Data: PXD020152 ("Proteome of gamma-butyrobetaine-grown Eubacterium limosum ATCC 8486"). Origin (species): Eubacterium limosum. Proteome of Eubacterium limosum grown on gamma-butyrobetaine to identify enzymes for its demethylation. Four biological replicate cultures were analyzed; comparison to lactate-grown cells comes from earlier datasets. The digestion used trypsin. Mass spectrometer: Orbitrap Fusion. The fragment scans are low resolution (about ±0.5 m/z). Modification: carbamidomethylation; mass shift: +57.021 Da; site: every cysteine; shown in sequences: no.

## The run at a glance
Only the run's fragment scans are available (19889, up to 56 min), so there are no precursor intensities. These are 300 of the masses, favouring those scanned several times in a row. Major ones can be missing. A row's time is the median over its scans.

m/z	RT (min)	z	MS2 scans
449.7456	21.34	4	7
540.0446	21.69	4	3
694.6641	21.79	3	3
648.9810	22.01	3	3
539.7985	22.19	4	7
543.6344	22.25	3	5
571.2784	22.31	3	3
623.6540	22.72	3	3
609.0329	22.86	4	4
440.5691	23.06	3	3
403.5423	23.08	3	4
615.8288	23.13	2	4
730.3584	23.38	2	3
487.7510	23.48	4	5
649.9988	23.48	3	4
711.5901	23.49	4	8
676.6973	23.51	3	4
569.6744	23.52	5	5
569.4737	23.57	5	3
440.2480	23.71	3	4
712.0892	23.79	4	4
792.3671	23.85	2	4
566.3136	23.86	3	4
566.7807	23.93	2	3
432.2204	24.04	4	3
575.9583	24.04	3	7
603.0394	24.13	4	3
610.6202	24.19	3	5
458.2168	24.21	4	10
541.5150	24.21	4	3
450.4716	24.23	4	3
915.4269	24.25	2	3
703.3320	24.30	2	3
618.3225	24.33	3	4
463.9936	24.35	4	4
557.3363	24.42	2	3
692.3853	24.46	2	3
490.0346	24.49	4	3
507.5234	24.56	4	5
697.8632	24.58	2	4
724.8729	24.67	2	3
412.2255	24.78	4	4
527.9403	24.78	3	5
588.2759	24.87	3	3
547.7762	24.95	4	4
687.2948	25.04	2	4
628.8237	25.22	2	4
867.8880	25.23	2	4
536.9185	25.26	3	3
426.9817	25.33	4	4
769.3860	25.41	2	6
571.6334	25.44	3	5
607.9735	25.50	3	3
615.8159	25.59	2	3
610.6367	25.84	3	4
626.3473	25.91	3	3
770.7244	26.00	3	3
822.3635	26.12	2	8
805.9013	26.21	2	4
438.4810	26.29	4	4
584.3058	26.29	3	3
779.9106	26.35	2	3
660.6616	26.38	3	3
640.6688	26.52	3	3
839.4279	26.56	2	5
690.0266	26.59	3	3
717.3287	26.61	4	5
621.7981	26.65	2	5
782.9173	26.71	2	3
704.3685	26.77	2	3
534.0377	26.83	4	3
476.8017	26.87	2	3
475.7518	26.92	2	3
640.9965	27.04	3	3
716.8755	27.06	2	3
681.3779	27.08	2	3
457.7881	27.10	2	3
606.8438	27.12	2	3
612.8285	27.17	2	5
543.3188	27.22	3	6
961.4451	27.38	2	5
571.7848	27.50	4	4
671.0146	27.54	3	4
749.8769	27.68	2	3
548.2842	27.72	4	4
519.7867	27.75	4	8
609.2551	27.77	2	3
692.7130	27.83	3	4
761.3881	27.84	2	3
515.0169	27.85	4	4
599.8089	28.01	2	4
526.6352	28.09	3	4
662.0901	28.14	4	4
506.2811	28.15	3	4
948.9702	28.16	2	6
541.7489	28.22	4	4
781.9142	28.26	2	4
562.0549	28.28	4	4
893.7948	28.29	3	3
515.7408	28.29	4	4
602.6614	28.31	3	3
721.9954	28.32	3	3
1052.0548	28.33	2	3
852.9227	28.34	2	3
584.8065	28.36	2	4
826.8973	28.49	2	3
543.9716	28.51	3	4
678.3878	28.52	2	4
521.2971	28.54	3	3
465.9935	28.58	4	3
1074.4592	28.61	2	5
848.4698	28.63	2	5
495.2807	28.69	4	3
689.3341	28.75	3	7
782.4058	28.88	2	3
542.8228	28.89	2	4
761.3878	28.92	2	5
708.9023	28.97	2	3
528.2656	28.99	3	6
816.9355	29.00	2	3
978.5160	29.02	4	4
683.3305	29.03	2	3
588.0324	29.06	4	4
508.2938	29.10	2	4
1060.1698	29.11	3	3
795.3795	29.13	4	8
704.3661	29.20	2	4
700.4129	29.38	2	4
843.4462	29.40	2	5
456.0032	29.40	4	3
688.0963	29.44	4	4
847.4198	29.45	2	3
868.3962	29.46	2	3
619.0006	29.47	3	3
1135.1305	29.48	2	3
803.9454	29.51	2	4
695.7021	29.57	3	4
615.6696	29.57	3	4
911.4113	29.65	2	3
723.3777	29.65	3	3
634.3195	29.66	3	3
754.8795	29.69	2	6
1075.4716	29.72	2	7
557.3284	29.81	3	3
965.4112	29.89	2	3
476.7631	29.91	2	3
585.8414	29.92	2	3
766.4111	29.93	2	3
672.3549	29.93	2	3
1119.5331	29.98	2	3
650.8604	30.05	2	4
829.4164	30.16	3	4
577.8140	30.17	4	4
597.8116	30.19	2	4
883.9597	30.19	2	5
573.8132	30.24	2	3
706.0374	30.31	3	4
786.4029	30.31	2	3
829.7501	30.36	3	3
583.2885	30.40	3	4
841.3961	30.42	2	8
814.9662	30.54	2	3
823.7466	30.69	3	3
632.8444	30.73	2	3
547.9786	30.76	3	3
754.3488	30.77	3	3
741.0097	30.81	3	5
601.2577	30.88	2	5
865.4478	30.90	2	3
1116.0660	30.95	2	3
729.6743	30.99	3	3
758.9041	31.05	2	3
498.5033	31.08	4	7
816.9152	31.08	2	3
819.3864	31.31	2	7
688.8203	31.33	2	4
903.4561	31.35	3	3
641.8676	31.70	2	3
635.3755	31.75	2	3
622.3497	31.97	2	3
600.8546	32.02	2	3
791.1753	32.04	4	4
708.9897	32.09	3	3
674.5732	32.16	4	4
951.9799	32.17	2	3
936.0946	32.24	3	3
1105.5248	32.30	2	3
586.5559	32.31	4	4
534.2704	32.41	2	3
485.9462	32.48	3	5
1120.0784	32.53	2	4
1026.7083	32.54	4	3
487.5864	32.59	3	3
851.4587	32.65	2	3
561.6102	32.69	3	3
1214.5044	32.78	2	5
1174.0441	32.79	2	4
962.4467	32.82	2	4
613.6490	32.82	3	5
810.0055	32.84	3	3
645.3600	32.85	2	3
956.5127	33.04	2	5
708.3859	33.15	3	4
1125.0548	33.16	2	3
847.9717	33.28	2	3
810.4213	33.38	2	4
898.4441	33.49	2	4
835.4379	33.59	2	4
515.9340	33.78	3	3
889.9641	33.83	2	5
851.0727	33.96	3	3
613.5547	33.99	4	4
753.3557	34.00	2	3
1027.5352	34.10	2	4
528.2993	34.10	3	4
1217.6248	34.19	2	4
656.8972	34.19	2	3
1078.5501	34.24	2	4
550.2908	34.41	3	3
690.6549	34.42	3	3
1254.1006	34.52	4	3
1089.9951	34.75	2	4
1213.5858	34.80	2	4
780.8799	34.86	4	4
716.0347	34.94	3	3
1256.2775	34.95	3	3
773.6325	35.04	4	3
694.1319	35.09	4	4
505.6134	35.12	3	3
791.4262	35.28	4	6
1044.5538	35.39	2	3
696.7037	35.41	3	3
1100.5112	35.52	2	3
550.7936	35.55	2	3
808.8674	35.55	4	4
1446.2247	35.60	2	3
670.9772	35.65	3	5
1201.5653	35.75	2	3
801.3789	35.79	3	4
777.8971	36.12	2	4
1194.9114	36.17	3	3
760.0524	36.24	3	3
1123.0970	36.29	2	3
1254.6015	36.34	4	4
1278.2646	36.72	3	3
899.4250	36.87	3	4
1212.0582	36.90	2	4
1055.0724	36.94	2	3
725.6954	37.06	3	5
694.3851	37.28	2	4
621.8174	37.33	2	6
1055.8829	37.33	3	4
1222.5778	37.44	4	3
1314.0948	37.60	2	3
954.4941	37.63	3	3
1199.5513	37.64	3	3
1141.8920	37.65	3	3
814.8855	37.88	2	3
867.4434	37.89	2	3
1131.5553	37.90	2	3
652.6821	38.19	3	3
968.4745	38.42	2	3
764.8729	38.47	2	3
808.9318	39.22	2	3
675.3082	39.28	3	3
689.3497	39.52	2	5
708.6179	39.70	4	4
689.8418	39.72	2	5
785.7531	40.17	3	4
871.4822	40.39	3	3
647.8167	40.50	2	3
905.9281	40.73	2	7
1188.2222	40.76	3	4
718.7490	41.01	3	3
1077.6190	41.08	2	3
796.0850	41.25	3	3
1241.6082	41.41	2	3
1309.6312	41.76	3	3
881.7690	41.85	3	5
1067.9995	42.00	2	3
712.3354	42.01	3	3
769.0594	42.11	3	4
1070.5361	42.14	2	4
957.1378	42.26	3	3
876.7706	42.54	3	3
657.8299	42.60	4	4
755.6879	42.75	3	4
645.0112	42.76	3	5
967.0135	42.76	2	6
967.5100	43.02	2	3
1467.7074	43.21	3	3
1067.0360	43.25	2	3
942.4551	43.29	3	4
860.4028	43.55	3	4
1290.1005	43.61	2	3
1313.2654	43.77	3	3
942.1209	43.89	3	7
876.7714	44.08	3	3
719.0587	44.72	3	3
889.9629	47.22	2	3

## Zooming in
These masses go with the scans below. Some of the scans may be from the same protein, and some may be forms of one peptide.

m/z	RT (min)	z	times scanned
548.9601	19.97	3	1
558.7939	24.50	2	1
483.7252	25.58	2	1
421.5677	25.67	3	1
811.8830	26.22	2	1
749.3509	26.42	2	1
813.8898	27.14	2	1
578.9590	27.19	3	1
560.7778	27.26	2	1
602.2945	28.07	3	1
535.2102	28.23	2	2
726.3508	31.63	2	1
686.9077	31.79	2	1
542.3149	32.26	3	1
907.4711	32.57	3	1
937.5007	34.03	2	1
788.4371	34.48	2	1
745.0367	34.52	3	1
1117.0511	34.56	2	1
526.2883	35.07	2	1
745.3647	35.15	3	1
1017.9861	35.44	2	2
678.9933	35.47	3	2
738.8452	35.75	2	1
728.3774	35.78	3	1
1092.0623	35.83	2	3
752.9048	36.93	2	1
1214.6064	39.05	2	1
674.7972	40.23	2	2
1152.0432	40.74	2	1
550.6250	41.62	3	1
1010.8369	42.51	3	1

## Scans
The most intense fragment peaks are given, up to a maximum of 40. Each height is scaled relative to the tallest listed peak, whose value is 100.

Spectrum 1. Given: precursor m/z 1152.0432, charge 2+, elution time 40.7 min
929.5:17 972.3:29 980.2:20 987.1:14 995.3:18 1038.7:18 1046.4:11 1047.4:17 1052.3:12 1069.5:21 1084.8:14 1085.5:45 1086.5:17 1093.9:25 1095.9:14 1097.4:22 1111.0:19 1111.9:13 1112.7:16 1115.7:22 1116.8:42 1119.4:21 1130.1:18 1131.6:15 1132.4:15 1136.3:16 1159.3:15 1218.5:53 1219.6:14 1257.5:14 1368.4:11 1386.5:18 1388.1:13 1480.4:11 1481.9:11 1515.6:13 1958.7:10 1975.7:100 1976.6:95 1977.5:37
Explained peaks: 1046.4 y9, 1218.5 y11 +AT, 972.3 b8, 1085.5 b9 +I, 1257.5 b11 +AT, 1386.5 b12 +E, 1515.6 b13 +E, 1975.7 b17, 1368.4 b12-H2O, 1958.7 b17-NH3, 1086.5 b9 M+1, 1219.6 y11 M+1, 1976.6 b17 M+1
Hits:
  EILADDWEIATEENCSVPIV	probable, 90%

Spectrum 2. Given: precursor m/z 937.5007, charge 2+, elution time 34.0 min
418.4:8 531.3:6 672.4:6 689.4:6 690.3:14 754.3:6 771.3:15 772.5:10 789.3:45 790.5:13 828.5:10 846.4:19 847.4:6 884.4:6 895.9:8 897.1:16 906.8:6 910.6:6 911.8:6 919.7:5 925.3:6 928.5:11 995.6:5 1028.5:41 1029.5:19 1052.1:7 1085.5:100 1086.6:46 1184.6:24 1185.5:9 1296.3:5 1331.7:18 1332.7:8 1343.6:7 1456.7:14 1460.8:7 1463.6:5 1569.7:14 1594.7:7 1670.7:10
Explained peaks: 418.4 y4, 531.3 y5 +I, 1028.5 y10, 1085.5 y11 +G, 1184.6 y12 +V, 1331.7 y13 +F, 1460.8 y14 +E, 690.3 b6, 789.3 b7 +V, 846.4 b8 +G, 1343.6 b13, 1456.7 b14 +I, 1569.7 b15 +L, 1670.7 b16 +T, 672.4 b6-H2O, 771.3 b7-H2O, 828.5 b8-H2O, 928.5 parent-H2O++, 772.5 b7-H2O M+1, 790.5 b7 M+1, 847.4 b8 M+1, 1029.5 y10 M+1, 1086.6 y11 M+1, 1185.5 y12 M+1, 1332.7 y13 M+1
Hits:
  TAQLEFVGPDGEVILTGK	secure, 99%

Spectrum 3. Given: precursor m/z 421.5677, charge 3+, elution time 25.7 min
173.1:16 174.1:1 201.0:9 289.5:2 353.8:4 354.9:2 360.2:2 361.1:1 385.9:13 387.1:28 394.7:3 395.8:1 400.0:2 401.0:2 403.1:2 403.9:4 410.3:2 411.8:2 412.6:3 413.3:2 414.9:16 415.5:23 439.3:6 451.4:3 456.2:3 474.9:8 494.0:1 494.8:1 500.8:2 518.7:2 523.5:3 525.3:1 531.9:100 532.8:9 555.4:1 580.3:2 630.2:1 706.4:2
Explained peaks: 403.9 y7++, 474.9 y9++ +AA, 531.9 y10++ +N, 201.0 b2 +SI, 394.7 y7-H2O++, 173.1 a2, 415.5 parent-H2O+++
Hits:
  SINAAIDAGFKR	probable, 90%

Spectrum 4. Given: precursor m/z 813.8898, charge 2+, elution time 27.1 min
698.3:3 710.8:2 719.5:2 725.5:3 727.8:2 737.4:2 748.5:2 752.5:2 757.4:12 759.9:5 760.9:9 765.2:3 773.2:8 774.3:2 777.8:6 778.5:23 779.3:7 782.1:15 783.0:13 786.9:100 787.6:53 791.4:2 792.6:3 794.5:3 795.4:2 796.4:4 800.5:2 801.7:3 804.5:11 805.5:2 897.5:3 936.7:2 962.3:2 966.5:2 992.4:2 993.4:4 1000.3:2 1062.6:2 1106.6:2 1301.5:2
Explained peaks: nothing assigned
Hits: unidentified

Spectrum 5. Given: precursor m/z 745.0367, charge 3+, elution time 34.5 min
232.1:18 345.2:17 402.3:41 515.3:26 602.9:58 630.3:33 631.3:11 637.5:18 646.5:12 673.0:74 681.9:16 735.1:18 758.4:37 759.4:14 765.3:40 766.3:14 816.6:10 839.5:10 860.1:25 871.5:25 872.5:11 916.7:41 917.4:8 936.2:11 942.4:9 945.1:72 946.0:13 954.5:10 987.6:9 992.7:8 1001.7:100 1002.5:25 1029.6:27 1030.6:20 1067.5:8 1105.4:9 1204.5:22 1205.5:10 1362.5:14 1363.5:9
Explained peaks: 232.1 y2 +GR, 345.2 y3 +I, 402.3 y4 +G, 515.3 y5 +L, 630.3 y6 +D, 758.4 y7 +Q, 871.5 y8 +L, 942.4 y9 +A, 1029.6 y10 +S, 735.1 y14++, 816.6 y15++ +Y, 1067.5 y20++, 765.3 b7, 1105.4 b10 +PEN, 1204.5 b11 +V, 602.9 b11++, 646.5 b12++ +S, 1362.5 b13 +A, 681.9 b13++, 860.1 b16++ +LQD, 916.7 b17++ +L, 945.1 b18++ +G, 1001.7 b19++ +I, 637.5 b12-H2O++, 673.0 b13-H2O++, 936.2 b18-H2O++, 992.7 b19-H2O++, 631.3 y6 M+1, 759.4 y7 M+1, 766.3 b7 M+1, 872.5 y8 M+1, 1030.6 y10 M+1, 1205.5 b11 M+1, 1363.5 b13 M+1
Hits:
  VAGMNEYPENVSALQDLGIGR	secure, 99%

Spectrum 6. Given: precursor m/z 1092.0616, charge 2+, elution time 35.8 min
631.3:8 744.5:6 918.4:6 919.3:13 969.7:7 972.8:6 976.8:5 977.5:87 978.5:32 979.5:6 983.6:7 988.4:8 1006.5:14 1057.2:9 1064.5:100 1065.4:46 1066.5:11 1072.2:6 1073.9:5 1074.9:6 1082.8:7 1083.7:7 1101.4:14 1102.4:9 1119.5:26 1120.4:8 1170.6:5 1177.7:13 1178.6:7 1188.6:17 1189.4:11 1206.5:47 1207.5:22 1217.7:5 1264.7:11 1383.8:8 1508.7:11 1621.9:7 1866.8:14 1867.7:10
Explained peaks: 977.5 y9, 1064.5 y10 +S, 1177.7 y11 +L, 1264.7 y12 +S, 1508.7 y14 +DE, 1621.9 y15 +L, 919.3 b8, 1006.5 b9 +S, 1119.5 b10 +L, 1206.5 b11 +S, 1866.8 b17, 988.4 b9-H2O, 1101.4 b10-H2O, 1188.6 b11-H2O, 978.5 y9 M+1, 1065.4 y10 M+1, 1102.4 b10-H2O M+1, 1120.4 b10 M+1, 1189.4 b11-H2O M+1, 1207.5 b11 M+1, 1867.7 b17 M+1
Hits:
  ADYVILDESLSPETYAVAVK	probable, 90%

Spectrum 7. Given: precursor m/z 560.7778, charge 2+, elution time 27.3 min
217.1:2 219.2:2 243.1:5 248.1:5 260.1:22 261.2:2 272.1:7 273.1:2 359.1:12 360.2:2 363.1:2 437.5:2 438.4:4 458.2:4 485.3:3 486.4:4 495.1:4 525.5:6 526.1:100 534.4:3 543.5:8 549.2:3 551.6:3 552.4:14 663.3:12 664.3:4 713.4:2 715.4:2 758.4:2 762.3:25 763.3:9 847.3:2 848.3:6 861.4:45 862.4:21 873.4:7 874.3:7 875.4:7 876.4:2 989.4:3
Explained peaks: 248.1 y2 +TK, 363.1 y3 +D, 549.2 y4 +W, 663.3 y5 +N, 762.3 y6 +V, 861.4 y7 +V, 989.4 y8 +Q, 260.1 b2 +MQ, 359.1 b3 +V, 458.2 b4 +V, 758.4 b6 +NW, 873.4 b7 +D, 243.1 b2-NH3, 360.2 b3 M+1, 664.3 y5 M+1, 763.3 y6 M+1, 862.4 y7 M+1
Hits:
  MQVVNWDTK	secure, 99%

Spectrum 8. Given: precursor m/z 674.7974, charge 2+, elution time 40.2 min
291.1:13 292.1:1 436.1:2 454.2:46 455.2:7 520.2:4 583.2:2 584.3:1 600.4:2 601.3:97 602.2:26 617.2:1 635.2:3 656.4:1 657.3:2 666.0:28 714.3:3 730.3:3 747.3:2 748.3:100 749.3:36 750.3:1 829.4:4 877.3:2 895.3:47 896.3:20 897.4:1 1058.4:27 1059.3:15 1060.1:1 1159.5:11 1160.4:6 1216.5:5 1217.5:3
Explained peaks: 291.1 y3 +TGN, 454.2 y4 +Y, 601.3 y5 +F, 714.3 y6 +I, 829.4 y7 +D, 520.2 b4, 635.2 b5 +D, 748.3 b6 +I, 895.3 b7 +F, 1058.4 b8 +Y, 1159.5 b9 +T, 1216.5 b10 +G, 436.1 y4-H2O, 583.2 y5-H2O, 617.2 b5-H2O, 730.3 b6-H2O, 877.3 b7-H2O, 666.0 parent-H2O++, 455.2 y4 M+1, 602.2 y5 M+1, 749.3 b6 M+1, 896.3 b7 M+1, 1059.3 b8 M+1, 1160.4 b9 M+1, 1217.5 b10 M+1
Hits:
  WFGEDIFYTGN	secure, 99%

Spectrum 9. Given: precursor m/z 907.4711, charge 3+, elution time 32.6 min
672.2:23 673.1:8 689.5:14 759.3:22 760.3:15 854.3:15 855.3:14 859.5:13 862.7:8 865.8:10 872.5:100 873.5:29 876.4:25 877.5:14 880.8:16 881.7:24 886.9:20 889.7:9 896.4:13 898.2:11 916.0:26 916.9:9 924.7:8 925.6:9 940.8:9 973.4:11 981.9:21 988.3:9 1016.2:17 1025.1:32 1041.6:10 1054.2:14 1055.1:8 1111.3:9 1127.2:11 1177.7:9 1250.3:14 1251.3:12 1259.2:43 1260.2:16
Explained peaks: 759.3 y7, 872.5 y8 +I, 876.4 y17++, 940.8 y18++ +Q, 689.5 b14++, 981.9 b20++, 1025.1 b21++ +S, 1127.2 b23++ +GM(ox), 1177.7 b24++ +T, 1259.2 b25++ +Y, 854.3 y8-H2O, 1016.2 b21-H2O++, 672.2 y6 or y13++, 873.5 y8 M+1
Hits:
  GATASLLVQQGTLHVGDSIISGM(ox)TYGK	probable, 90%

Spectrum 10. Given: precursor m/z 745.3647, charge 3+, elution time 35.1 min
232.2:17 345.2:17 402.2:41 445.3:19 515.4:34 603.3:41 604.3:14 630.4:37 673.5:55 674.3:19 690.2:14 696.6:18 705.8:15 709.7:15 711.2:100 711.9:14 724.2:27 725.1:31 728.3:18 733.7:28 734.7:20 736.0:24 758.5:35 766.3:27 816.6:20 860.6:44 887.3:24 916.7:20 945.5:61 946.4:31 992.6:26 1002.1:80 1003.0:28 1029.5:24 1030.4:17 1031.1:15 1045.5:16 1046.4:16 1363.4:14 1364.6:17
Against scan 5, the neutral mass is about 0.98 Da heavier. The peaks in common include that scan's y2, y3, y4, y5, y6, y7, y10 and y15++.
Explained peaks: 232.2 y2 +GR, 345.2 y3 +I, 402.2 y4 +G, 515.4 y5 +L, 630.4 y6 +D, 758.5 y7 +Q, 1029.5 y10 +SAL, 816.6 y15++, 766.3 b7, 992.6 b9 +PE, 1363.4 b13, 860.6 b16++ +LQD, 945.5 b18++ +LG, 1002.1 b19++ +I, 673.5 b13-H2O++, 603.3 b6 or b11++, 1030.4 y10 M+1
Hits:
  VAGMN(deam)EYPENVSALQDLGIGR	probable, 85%

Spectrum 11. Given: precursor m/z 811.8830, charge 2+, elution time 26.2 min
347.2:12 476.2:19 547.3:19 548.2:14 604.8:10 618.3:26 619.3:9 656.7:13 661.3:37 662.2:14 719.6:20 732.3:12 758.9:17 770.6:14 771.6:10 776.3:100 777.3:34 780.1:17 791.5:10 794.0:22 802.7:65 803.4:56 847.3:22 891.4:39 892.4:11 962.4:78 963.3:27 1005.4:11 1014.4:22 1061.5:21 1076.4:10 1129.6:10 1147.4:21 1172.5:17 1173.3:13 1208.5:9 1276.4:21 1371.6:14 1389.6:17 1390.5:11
Explained peaks: 347.2 y3 +ISK, 476.2 y4 +E, 547.3 y5 +A, 618.3 y6 +A, 891.4 y9 +DGT, 962.4 y10 +A, 1061.5 y11 +V, 1208.5 y12 +M(ox), 604.8 y12++, 661.3 b6, 732.3 b7 +A, 847.3 b8 +D, 1005.4 b10 +GT, 1076.4 b11 +A, 1147.4 b12 +A, 1276.4 b13 +E, 1389.6 b14 +I, 1371.6 b14-H2O, 776.3 y8 or y15++, 802.7 parent-H2O++, 619.3 y6 M+1, 662.2 b6 M+1, 892.4 y9 M+1, 963.3 y10 M+1, 1390.5 b14 M+1
Hits:
  AIDDM(ox)VADGTAAEISK	secure, 99%

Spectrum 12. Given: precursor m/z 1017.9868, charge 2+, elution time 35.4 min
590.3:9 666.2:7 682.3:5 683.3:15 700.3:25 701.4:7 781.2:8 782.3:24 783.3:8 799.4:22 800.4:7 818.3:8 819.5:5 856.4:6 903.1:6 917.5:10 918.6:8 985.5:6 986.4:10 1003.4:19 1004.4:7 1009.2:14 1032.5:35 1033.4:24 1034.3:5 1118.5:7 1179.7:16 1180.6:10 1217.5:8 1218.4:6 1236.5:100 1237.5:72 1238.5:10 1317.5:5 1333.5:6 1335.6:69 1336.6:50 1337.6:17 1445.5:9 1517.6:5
Explained peaks: 590.3 y6, 818.3 y8 +DL, 917.5 y9 +V, 1032.5 y10 +D, 1179.7 y11 +F, 1236.5 y12 +G, 1335.6 y13 +V, 903.1 y17++, 700.3 b6, 799.4 b7 +V, 856.4 b8 +G, 1003.4 b9 +F, 1118.5 b10 +D, 1217.5 b11 +V, 1445.5 b13 +DL, 682.3 b6-H2O, 683.3 b6-NH3, 781.2 b7-H2O, 782.3 b7-NH3, 985.5 b9-H2O, 986.4 b9-NH3, 1009.2 parent-H2O++, 701.4 b6 M+1, 783.3 b7-NH3 M+1, 819.5 y8 M+1, 1004.4 b9 M+1, 1033.4 y10 M+1, 1180.6 y11 M+1, 1218.4 b11 M+1, 1237.5 y12 M+1, 1336.6 y13 M+1
Hits:
  DDQNNIVGFDVDLATEAAK	secure, 99%

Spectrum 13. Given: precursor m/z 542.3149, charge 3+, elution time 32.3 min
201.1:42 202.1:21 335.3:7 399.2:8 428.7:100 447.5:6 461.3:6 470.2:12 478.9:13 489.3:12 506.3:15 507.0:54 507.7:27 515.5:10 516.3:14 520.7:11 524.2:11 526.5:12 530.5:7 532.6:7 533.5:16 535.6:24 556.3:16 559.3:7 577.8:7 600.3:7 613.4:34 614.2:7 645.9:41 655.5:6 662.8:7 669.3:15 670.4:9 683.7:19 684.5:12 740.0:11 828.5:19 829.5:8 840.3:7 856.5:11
Explained peaks: 600.3 y5, 828.5 y7 +DI, 478.9 y8++ +Q, 535.6 y9++ +I, 556.3 b5, 669.3 b6 +I, 399.2 b7++ +Q, 740.0 b13++, 526.5 y9-H2O++, 683.7 b12++ or y12-H2O++, 829.5 y7 M+1
Hits:
  IQEGQIQDINIIIK	probable, 90%

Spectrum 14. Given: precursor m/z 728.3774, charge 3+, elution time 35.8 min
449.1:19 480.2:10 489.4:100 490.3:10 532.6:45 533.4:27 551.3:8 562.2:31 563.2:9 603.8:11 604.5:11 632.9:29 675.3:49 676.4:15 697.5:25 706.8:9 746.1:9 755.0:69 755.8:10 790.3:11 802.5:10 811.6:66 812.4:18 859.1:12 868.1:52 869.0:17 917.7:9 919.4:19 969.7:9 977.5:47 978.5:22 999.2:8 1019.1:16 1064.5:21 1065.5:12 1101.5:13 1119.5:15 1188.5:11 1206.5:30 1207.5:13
Same neutral mass as scan 6, in a different charge state and at about the same time. The peaks in common include that scan's b8, b10, b11, y9 and y10.
Explained peaks: 977.5 y9, 489.4 y9++, 1064.5 y10 +S, 532.6 y10++, 632.9 y12++ +SL, 697.5 y13++ +E, 755.0 y14++ +D, 811.6 y15++ +L, 868.1 y16++ +I, 917.7 y17++ +V, 999.2 y18++ +Y, 449.1 b4, 562.2 b5 +I, 675.3 b6 +L, 790.3 b7 +D, 919.4 b8 +E, 1119.5 b10 +SL, 1206.5 b11 +S, 603.8 b11++, 969.7 b18++, 1019.1 b19++ +V, 802.5 y15-H2O++, 859.1 y16-H2O++, 1101.5 b10-H2O, 551.3 b10-H2O++, 1188.5 b11-H2O, 563.2 b5 M+1, 676.4 b6 M+1, 978.5 y9 M+1, 1065.5 y10 M+1, 1207.5 b11 M+1
Hits:
  ADYVILDESLSPETYAVAVK	probable, 90%

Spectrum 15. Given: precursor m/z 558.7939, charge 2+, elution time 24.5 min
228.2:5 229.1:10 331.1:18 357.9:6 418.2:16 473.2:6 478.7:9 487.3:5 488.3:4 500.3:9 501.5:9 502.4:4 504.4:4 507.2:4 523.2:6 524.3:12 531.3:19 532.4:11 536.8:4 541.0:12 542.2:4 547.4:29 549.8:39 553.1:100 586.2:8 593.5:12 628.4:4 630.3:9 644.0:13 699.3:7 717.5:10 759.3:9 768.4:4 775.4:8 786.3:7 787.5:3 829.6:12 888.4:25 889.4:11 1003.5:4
Explained peaks: 331.1 y3 +SPK, 418.2 y4 +S, 531.3 y5 +I, 630.3 y6 +V, 759.3 y7 +E, 888.4 y8 +E, 1003.5 y9 +D, 229.1 b2 +LD, 487.3 b4 +EE, 586.2 b5 +V, 699.3 b6 +I, 786.3 b7 +S, 768.4 b7-H2O, 549.8 parent-H2O++, 787.5 b7 M+1, 889.4 y8 M+1
Hits:
  LDEEVISSPK	secure, 99%

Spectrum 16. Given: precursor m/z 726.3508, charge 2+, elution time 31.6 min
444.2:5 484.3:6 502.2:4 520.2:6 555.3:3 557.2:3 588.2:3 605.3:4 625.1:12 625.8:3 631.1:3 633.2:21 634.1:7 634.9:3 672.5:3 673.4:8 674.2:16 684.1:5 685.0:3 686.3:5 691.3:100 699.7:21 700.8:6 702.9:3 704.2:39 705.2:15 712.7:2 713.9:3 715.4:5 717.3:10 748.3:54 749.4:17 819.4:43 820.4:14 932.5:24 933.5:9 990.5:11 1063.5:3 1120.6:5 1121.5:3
Explained peaks: 748.3 y6, 819.4 y7 +A, 932.5 y8 +L, 1063.5 y9 +M, 1120.6 y10 +G, 691.3 y12++ +ME, 520.2 b5, 633.2 b6 +L, 704.2 b7 +A, 502.2 b5-H2O, 686.3 b7-H2O, 605.3 a6, 717.3 parent-H2O++, 634.1 b6 M+1, 705.2 b7 M+1, 749.4 y6 M+1, 820.4 y7 M+1, 933.5 y8 M+1, 1121.5 y10 M+1
Hits:
  AMEGMLAPEFVEK	secure, 99%

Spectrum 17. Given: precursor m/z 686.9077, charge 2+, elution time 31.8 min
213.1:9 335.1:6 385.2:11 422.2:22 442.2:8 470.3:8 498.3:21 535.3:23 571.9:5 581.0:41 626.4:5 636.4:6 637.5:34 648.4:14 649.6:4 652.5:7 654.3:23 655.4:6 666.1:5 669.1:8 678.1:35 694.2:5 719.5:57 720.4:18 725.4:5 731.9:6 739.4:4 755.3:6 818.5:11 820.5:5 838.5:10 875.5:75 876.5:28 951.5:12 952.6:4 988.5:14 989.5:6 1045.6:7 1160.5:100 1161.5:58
Explained peaks: 335.1 y3 +TSK, 422.2 y4 +S, 535.3 y5 +I, 648.4 y6 +I, 719.5 y7 +A, 818.5 y8 +V, 875.5 y9 +G, 988.5 y10 +L, 1045.6 y11 +G, 1160.5 y12 +N(deam), 581.0 y12++, 637.5 y13++ +L, 213.1 b2 +VL, 385.2 b4 +N(deam)G, 498.3 b5 +L, 654.3 b7 +GV, 725.4 b8 +A, 838.5 b9 +I, 951.5 b10 +I, 571.9 y12-H2O++, 636.4 b7-H2O, 820.5 b9-H2O, 470.3 a5, 626.4 a7, 678.1 parent-H2O++, 649.6 y6 M+1, 655.4 b7 M+1, 720.4 y7 M+1, 876.5 y9 M+1, 952.6 b10 M+1, 989.5 y10 M+1, 1161.5 y12 M+1
Hits:
  VLN(deam)GLGVAIISTSK	secure, 99%

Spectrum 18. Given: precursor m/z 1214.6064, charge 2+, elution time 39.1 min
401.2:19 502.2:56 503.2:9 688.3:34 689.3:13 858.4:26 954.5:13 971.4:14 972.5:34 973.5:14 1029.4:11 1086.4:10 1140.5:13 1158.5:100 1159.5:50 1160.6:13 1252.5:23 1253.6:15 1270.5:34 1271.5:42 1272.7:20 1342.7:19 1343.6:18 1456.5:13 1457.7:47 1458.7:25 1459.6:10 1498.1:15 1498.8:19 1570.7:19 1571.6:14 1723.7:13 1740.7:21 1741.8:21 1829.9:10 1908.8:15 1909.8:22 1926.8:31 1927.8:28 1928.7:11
Explained peaks: 401.2 y3 +PER, 502.2 y4 +T, 688.3 y6 +SV, 972.5 y9 +NGL, 1158.5 y10 +W, 1271.5 y11 +I, 1342.7 y12 +A, 1457.7 y13 +D, 1029.4 y19++, 971.4 b9, 1086.4 b10 +D, 1270.5 b12 +AI, 1456.5 b13 +W, 1740.7 b16 +NGL, 1926.8 b18 +SV, 1252.5 b12-H2O, 1908.8 b18-H2O, 1909.8 b18-NH3, 858.4 y8 or b8, 954.5 b9-NH3 or y9-H2O, 1140.5 b11-NH3 or y10-H2O, 1570.7 b14 or y14, 1723.7 b16-NH3 or y16-H2O, 503.2 y4 M+1, 689.3 y6 M+1, 973.5 y9 M+1, 1159.5 y10 M+1, 1272.7 y11 M+1, 1343.6 y12 M+1, 1458.7 y13 M+1, 1927.8 b18 M+1
Hits:
  ELELDSGNIDAIWNGLSVTPER	secure, 99%

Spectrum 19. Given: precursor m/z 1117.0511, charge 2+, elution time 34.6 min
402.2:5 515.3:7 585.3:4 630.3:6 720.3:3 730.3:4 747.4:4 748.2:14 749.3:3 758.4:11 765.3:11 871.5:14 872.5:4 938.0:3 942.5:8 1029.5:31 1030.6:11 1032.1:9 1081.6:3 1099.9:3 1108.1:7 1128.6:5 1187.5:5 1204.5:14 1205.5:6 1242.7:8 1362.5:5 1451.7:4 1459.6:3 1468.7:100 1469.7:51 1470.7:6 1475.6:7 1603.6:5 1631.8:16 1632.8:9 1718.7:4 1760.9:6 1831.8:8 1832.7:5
The same neutral mass as scan 5, at another charge and at about the same time. Shared peaks include that scan's b13, y4, y5, y6, y7, y8, y9 and y10.
Explained peaks: 402.2 y4, 515.3 y5 +L, 630.3 y6 +D, 758.4 y7 +Q, 871.5 y8 +L, 942.5 y9 +A, 1029.5 y10 +S, 1128.6 y11 +V, 1242.7 y12 +N, 1468.7 y14 +PE, 1631.8 y15 +Y, 1760.9 y16 +E, 938.0 y17++ +N, 1032.1 y19++ +GM, 765.3 b7, 1204.5 b11, 1362.5 b13 +SA, 1475.6 b14 +L, 1603.6 b15 +Q, 1718.7 b16 +D, 1831.8 b17 +L, 1451.7 y14-NH3, 585.3 b6-NH3, 747.4 b7-H2O, 748.2 b7-NH3, 1187.5 b11-NH3, 1108.1 parent-H2O++, 749.3 b7-NH3 M+1, 872.5 y8 M+1, 1030.6 y10 M+1, 1205.5 b11 M+1, 1469.7 y14 M+1, 1632.8 y15 M+1, 1832.7 b17 M+1
Hits:
  VAGMNEYPENVSALQDLGIGR	secure, 99%

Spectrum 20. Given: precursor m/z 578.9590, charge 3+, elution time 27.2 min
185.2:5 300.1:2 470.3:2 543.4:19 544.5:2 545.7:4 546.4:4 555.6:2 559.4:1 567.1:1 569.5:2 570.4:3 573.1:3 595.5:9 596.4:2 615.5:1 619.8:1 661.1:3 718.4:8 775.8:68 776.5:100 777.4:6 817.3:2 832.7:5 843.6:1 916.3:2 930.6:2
Explained peaks: 545.7 y11++, 595.5 y12++ +V, 661.1 y13++ +M, 718.4 y14++ +D, 775.8 y15++ +D, 832.7 y16++ +I, 185.2 b2 +AI, 546.4 b5 +DDM, 573.1 parent-H2O+++
Hits:
  AIDDMVADGTAAEISKK	probable, 90%

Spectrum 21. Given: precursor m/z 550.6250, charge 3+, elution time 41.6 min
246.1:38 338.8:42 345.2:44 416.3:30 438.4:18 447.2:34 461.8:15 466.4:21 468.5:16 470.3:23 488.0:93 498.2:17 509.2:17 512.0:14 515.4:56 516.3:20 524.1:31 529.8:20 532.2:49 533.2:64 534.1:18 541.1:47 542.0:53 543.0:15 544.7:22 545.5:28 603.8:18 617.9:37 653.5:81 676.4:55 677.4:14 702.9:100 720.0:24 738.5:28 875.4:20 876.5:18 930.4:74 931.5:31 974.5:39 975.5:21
Explained peaks: 246.1 y2 +AR, 345.2 y3 +V, 416.3 y4 +A, 676.4 y6 +ME, 338.8 y6++, 461.8 y8++ +FV, 498.2 b5, 875.4 b8 +ETF, 438.4 b8++, 974.5 b9 +V, 488.0 b9++, 617.9 b11++ +ME, 653.5 b12++ +A, 702.9 b13++ +V, 738.5 b14++ +A, 470.3 a5, 677.4 y6 M+1, 975.5 b9 M+1
Hits:
  LGDVIETFVMEAVAR	secure, 99%

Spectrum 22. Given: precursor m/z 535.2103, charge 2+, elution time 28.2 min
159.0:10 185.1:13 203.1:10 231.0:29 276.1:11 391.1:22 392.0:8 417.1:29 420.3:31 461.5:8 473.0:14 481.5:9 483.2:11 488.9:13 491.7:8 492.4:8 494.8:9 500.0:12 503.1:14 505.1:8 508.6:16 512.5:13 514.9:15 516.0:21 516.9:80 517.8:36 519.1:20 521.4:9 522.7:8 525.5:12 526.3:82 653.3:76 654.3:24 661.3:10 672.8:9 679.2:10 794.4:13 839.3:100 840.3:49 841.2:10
Explained peaks: 276.1 y2 +EK, 391.1 y3 +D, 653.3 y5 +DF, 839.3 y6 +W, 420.3 y6++, 231.0 b2 +DD, 417.1 b3 +W, 679.2 b5 +DF, 203.1 a2, 526.3 parent-H2O++, 159.0 W immonium, 392.0 y3 M+1, 654.3 y5 M+1, 840.3 y6 M+1
Hits:
  DDWDFDEK	secure, 98%

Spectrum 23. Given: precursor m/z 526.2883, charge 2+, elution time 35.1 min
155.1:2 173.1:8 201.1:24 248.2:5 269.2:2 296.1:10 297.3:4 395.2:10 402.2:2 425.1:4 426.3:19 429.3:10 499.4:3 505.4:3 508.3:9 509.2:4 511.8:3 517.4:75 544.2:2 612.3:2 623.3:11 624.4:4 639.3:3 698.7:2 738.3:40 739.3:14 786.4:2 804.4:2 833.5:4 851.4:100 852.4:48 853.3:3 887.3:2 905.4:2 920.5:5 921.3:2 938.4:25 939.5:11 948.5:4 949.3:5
Explained peaks: 248.2 y2 +TK, 395.2 y3 +F, 508.3 y4 +L, 623.3 y5 +D, 738.3 y6 +D, 851.4 y7 +L, 426.3 y7++, 938.4 y8 +S, 201.1 b2 +LS, 429.3 b4 +LD, 544.2 b5 +D, 804.4 b7 +LF, 905.4 b8 +T, 833.5 y7-H2O, 920.5 y8-H2O, 296.1 b3-H2O, 639.3 b6-H2O, 786.4 b7-H2O, 173.1 a2, 517.4 parent-H2O++, 509.2 y4 M+1, 624.4 y5 M+1, 739.3 y6 M+1, 852.4 y7 M+1, 921.3 y8-H2O M+1, 939.5 y8 M+1
Hits:
  LSLDDLFTK	secure, 99%

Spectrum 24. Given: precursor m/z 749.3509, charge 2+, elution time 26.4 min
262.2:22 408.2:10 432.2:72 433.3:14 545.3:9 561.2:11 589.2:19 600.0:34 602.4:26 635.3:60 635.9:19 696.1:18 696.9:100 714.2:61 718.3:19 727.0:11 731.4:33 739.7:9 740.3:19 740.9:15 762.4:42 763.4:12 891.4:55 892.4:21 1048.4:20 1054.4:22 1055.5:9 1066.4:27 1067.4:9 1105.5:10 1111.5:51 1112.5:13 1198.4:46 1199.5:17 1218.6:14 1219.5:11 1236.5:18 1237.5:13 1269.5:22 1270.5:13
Explained peaks: 262.2 y2 +DK, 432.2 y4 +GI, 545.3 y5 +I, 602.4 y6 +G, 762.4 y7 +C, 891.4 y8 +E, 1054.4 y9 +Y, 1111.5 y10 +G, 1198.4 y11 +S, 600.0 y11++, 1269.5 y12 +A, 635.3 y12++, 1066.4 b10, 1236.5 b12 +GI, 589.2 b6-H2O, 718.3 b7-H2O, 1048.4 b10-H2O, 1105.5 b11-H2O, 1218.6 b12-H2O, 740.3 parent-H2O++, 433.3 y4 M+1, 763.4 y7 M+1, 892.4 y8 M+1, 1055.5 y9 M+1, 1067.4 b10 M+1, 1112.5 y10 M+1, 1199.5 y11 M+1, 1219.5 b12-H2O M+1, 1237.5 b12 M+1, 1270.5 y12 M+1
Hits:
  EVASGYECGIGIDK	secure, 99%

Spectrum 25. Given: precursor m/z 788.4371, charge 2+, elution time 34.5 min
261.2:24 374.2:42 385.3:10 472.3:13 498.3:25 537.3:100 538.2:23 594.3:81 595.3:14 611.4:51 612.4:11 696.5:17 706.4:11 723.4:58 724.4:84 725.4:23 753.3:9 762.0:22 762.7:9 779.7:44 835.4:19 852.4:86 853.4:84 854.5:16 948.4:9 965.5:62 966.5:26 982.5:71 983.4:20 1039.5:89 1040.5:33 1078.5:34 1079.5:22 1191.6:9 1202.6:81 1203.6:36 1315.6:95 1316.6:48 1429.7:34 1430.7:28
Explained peaks: 261.2 y2 +NK, 374.2 y3 +I, 537.3 y4 +Y, 594.3 y5 +G, 723.4 y6 +E, 852.4 y7 +E, 965.5 y8 +L, 1078.5 y9 +L, 1191.6 y10 +I, 696.5 y12++ +AE, 753.3 y13++ +I, 385.3 b4, 498.3 b5 +I, 611.4 b6 +L, 724.4 b7 +L, 982.5 b9 +EE, 1039.5 b10 +G, 1202.6 b11 +Y, 1315.6 b12 +I, 1429.7 b13 +N, 948.4 y8-NH3, 706.4 b7-H2O, 835.4 y7-NH3 or b8-H2O, 779.7 parent-H2O++, 538.2 y4 M+1, 595.3 y5 M+1, 612.4 b6 M+1, 725.4 b7 M+1, 966.5 y8 M+1, 983.4 b9 M+1, 1040.5 b10 M+1, 1079.5 y9 M+1, 1203.6 b11 M+1, 1316.6 b12 M+1, 1430.7 b13 M+1
Hits:
  AIAEILLEEGYINK	secure, 99%

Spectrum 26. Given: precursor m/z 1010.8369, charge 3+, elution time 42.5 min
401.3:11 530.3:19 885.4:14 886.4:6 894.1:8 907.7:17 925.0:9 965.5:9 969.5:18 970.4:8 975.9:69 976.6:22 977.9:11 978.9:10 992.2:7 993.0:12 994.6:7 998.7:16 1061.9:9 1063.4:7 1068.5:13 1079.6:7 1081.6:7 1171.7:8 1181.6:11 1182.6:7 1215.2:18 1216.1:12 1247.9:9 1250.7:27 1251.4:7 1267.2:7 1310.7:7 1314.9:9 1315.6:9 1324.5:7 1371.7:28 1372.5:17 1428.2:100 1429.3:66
Explained peaks: 401.3 y3 +LIR, 530.3 y4 +E, 885.4 y8, 925.0 y17++, 1267.2 y24++, 969.5 b10, 1068.5 b11 +V, 1181.6 b12 +I, 1310.7 b13 +E, 1215.2 b24++, 1250.7 b25++ +A, 1371.7 b27++ +EL, 1428.2 b28++ +I, 886.4 y8 M+1, 970.4 b10 M+1, 1182.6 b12 M+1
Hits:
  VNVAITNGEAVIEGMADMEEAGNLAELIR via the M+1 peak	probable, 90%

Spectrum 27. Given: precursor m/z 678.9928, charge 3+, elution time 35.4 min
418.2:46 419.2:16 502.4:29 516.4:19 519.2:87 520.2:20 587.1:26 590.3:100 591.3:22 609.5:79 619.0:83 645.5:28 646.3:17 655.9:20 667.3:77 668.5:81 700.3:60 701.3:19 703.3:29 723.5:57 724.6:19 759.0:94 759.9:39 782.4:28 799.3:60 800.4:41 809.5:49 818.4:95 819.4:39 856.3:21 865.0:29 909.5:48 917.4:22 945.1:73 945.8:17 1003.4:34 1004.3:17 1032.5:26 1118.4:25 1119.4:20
The same neutral mass as scan 12, in a different charge state and at about the same time. Shared peaks include scan 12's b6, b7, b8, b9, b10, y8, y9 and y10.
Explained peaks: 418.2 y4, 519.2 y5 +T, 703.3 y7 +LA, 818.4 y8 +D, 917.4 y9 +V, 1032.5 y10 +D, 619.0 y12++ +GF, 668.5 y13++ +V, 587.1 b5, 700.3 b6 +I, 799.3 b7 +V, 856.3 b8 +G, 1003.4 b9 +F, 502.4 b9++, 1118.4 b10 +D, 609.5 b11++ +V, 667.3 b12++ +D, 723.5 b13++ +L, 759.0 b14++ +A, 809.5 b15++ +T, 909.5 b17++ +EA, 945.1 b18++ +A, 865.0 b16-H2O++, 590.3 y6 or y11++, 419.2 y4 M+1, 520.2 y5 M+1, 701.3 b6 M+1, 819.4 y8 M+1, 1004.3 b9 M+1, 1119.4 b10 M+1
Hits:
  DDQNNIVGFDVDLATEAAK	secure, 99%

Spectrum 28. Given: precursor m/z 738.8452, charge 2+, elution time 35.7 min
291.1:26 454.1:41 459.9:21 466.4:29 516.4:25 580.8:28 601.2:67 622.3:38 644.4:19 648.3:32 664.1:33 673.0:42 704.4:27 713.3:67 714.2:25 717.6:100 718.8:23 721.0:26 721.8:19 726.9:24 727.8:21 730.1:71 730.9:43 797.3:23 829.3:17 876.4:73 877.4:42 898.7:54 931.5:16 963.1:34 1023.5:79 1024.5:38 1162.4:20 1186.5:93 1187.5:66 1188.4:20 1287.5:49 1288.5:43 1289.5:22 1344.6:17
Compared with scan 8, this peptide measures about 128.10 Da heavier. Shared peaks include scan 8's y3, y4, y5 and y7. Shifted by that mass: that scan's b4 to 648.3 (b5 here), b6 to 876.4 (b7 here), b7 to 1023.5 (b8 here), b8 to 1186.5 (b9 here), b9 to 1287.5 (b10 here).
Explained peaks: 291.1 y3 +TGN, 454.1 y4 +Y, 601.2 y5 +F, 829.3 y7 +DI, 1162.4 y10 +FGE, 648.3 b5, 876.4 b7 +DI, 1023.5 b8 +F, 1186.5 b9 +Y, 1287.5 b10 +T, 644.4 b10++, 1344.6 b11 +G, 673.0 b11++, 730.1 parent-H2O++, 877.4 b7 M+1, 1024.5 b8 M+1, 1187.5 b9 M+1, 1288.5 b10 M+1
Hits:
  KWFGEDIFYTGN	secure, 99%

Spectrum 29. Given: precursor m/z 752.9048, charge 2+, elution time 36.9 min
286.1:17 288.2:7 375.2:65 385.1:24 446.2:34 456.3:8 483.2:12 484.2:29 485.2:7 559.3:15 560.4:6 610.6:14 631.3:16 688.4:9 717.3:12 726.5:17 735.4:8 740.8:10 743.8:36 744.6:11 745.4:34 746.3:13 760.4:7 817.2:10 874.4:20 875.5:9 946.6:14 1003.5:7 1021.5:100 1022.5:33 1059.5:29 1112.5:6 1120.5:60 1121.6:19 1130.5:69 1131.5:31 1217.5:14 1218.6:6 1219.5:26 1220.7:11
Explained peaks: 288.2 y2 +LR, 375.2 y3 +S, 446.2 y4 +A, 559.3 y5 +I, 688.4 y6 +E, 745.4 y7 +G, 874.4 y8 +E, 1021.5 y9 +F, 1120.5 y10 +V, 1219.5 y11 +V, 610.6 y11++, 286.1 b3 +DGI, 385.1 b4 +V, 484.2 b5 +V, 631.3 b6 +F, 760.4 b7 +E, 817.2 b8 +G, 1059.5 b10 +EI, 1130.5 b11 +A, 1217.5 b12 +S, 1003.5 y9-H2O, 1112.5 b11-H2O, 456.3 a5, 743.8 parent-H2O++, 485.2 b5 M+1, 560.4 y5 M+1, 746.3 y7 M+1, 875.5 y8 M+1, 1022.5 y9 M+1, 1121.6 y10 M+1, 1131.5 b11 M+1, 1218.6 b12 M+1, 1220.7 y11 M+1
Hits:
  DGIVVFEGEIASLR	secure, 99%

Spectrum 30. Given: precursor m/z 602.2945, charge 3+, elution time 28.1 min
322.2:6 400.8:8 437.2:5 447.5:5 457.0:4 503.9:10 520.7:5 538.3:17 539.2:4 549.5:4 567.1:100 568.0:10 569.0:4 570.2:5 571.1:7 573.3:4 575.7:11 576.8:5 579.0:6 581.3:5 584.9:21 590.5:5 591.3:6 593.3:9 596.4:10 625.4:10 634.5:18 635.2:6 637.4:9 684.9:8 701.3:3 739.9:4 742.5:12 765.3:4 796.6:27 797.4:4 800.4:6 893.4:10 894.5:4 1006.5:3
Explained peaks: 322.2 y2 +FR, 437.2 y3 +D, 538.3 y4 +T, 637.4 y5 +V, 893.4 y7 +QQ, 520.7 b9++, 584.9 b10++ +Q, 634.5 b11++ +V, 684.9 b12++ +T, 742.5 b13++ +D, 575.7 b10-H2O++, 625.4 b11-H2O++, 596.4 parent-H2O+++, 539.2 y4 M+1
Hits:
  NHMSVLTEQQVTDFR	secure, 99%

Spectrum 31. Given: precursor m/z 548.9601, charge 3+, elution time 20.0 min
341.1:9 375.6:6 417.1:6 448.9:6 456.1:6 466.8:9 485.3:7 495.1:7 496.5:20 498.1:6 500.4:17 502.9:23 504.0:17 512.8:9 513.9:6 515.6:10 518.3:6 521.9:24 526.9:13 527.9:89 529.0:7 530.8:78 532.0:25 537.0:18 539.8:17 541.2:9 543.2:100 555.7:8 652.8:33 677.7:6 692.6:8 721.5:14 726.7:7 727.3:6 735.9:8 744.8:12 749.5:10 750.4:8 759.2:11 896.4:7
Explained peaks: 341.1 y3 +HGK, 456.1 y4 +D, 692.6 y6 +HV, 744.8 y14++, 652.8 b12++, 721.5 b13++ +H, 537.0 b10-H2O++, 749.5 y7 or b7, 543.2 parent-H2O+++
Hits:
  RPPVVTVM(ox)GHVDHGK	secure, 99%

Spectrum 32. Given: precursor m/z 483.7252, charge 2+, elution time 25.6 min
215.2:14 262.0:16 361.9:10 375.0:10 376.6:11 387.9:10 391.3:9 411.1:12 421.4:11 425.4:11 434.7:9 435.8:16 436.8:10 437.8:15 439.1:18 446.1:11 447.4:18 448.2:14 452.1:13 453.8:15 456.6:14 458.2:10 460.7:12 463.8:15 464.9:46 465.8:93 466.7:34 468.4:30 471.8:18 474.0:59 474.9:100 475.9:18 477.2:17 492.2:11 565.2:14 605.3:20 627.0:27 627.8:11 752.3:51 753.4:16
Explained peaks: 262.0 y2 +DK, 492.2 y4 +DD, 605.3 y5 +I, 752.3 y6 +F, 215.2 b2 +VD, 361.9 b3 +F, 474.9 parent-H2O++, 753.4 y6 M+1
Hits:
  VDFIDDDK	secure, 99%

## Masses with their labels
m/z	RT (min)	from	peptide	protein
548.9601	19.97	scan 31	RPPVVTVM(ox)GHVDHGK	infB
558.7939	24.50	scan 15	LDEEVISSPK	secD
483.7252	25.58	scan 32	VDFIDDDK	rpsH
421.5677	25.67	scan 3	SINAAIDAGFKR	secD
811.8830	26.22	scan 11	AIDDM(ox)VADGTAAEISK	Amino acid ABC transporter substrate-binding protein (A0AAC9QRM3)
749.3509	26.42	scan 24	EVASGYECGIGIDK	infB
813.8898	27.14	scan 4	unassigned	-
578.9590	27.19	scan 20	AIDDMVADGTAAEISKK	Amino acid ABC transporter substrate-binding protein (A0AAC9QRM3)
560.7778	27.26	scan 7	MQVVNWDTK	Amino acid ABC transporter substrate-binding protein (A0AAC9QRM3)
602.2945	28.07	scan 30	NHMSVLTEQQVTDFR	infB
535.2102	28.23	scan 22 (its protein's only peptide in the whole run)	DDWDFDEK	Pyridoxamine 5'-phosphate oxidase family protein (A0AAC9QW98) (rests on one peptide)
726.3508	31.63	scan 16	AMEGMLAPEFVEK	infB
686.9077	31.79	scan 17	VLN(deam)GLGVAIISTSK	rpsH
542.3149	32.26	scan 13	IQEGQIQDINIIIK	infB
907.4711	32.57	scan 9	GATASLLVQQGTLHVGDSIISGM(ox)TYGK	infB
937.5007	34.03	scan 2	TAQLEFVGPDGEVILTGK	secD
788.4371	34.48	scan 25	AIAEILLEEGYINK	rpsH
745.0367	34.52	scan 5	VAGMNEYPENVSALQDLGIGR	Amino acid ABC transporter substrate-binding protein (A0AAC9QRM3)
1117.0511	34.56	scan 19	VAGMNEYPENVSALQDLGIGR	Amino acid ABC transporter substrate-binding protein (A0AAC9QRM3)
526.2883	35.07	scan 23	LSLDDLFTK	infB
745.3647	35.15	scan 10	VAGMN(deam)EYPENVSALQDLGIGR	Amino acid ABC transporter substrate-binding protein (A0AAC9QRM3)
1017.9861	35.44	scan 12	DDQNNIVGFDVDLATEAAK	Amino acid ABC transporter substrate-binding protein (A0AAC9QRM3)
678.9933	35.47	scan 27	DDQNNIVGFDVDLATEAAK	Amino acid ABC transporter substrate-binding protein (A0AAC9QRM3)
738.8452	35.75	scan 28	KWFGEDIFYTGN	Amino acid ABC transporter substrate-binding protein (A0AAC9QRM3)
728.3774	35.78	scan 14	ADYVILDESLSPETYAVAVK	Amino acid ABC transporter substrate-binding protein (A0AAC9QRM3)
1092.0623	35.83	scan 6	ADYVILDESLSPETYAVAVK	Amino acid ABC transporter substrate-binding protein (A0AAC9QRM3)
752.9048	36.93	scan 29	DGIVVFEGEIASLR	infB
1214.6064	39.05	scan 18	ELELDSGNIDAIWNGLSVTPER	Amino acid ABC transporter substrate-binding protein (A0AAC9QRM3)
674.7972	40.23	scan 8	WFGEDIFYTGN	Amino acid ABC transporter substrate-binding protein (A0AAC9QRM3)
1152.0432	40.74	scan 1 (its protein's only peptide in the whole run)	EILADDWEIATEENCSVPIV	Thoeris anti-defense 2-like domain-containing protein (A0AAC9QSD7) (rests on one peptide)
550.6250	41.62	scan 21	LGDVIETFVMEAVAR	infB
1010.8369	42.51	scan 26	VNVAITNGEAVIEGMADMEEAGNLAELIR via the M+1 peak	secD

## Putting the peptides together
- Scans 2, 3, 15 and 26: 4 peptides of Protein translocase subunit SecD (secD, A0ABT5UKU2). These scans cover residues 123-140, 189-227 and 338-349 of its 419 residues.
- Scans 5, 6, 7, 8, 10, 11, 12, 14, 18, 19, 20, 27 and 28: 9 peptides of Amino acid ABC transporter substrate-binding protein (B2M23_01920, A0AAC9QRM3). These scans cover residues 59-77, 85-115, 172-192, 212-231 and 244-271 of its 271 residues.
- Scans 9, 13, 16, 21, 23, 24, 29, 30 and 31: 9 peptides of Translation initiation factor IF-2 (infB, A0ABT5UM31). These scans cover residues 33-47, 308-322, 497-523, 589-611, 698-710, 750-763, 771-784 and 790-804 of its 806 residues.
- Scans 17, 25 and 32: 3 peptides of Small ribosomal subunit protein uS8 (rpsH, A0A0U2VHD9). These scans cover residues 35-56 and 97-110 of its 132 residues.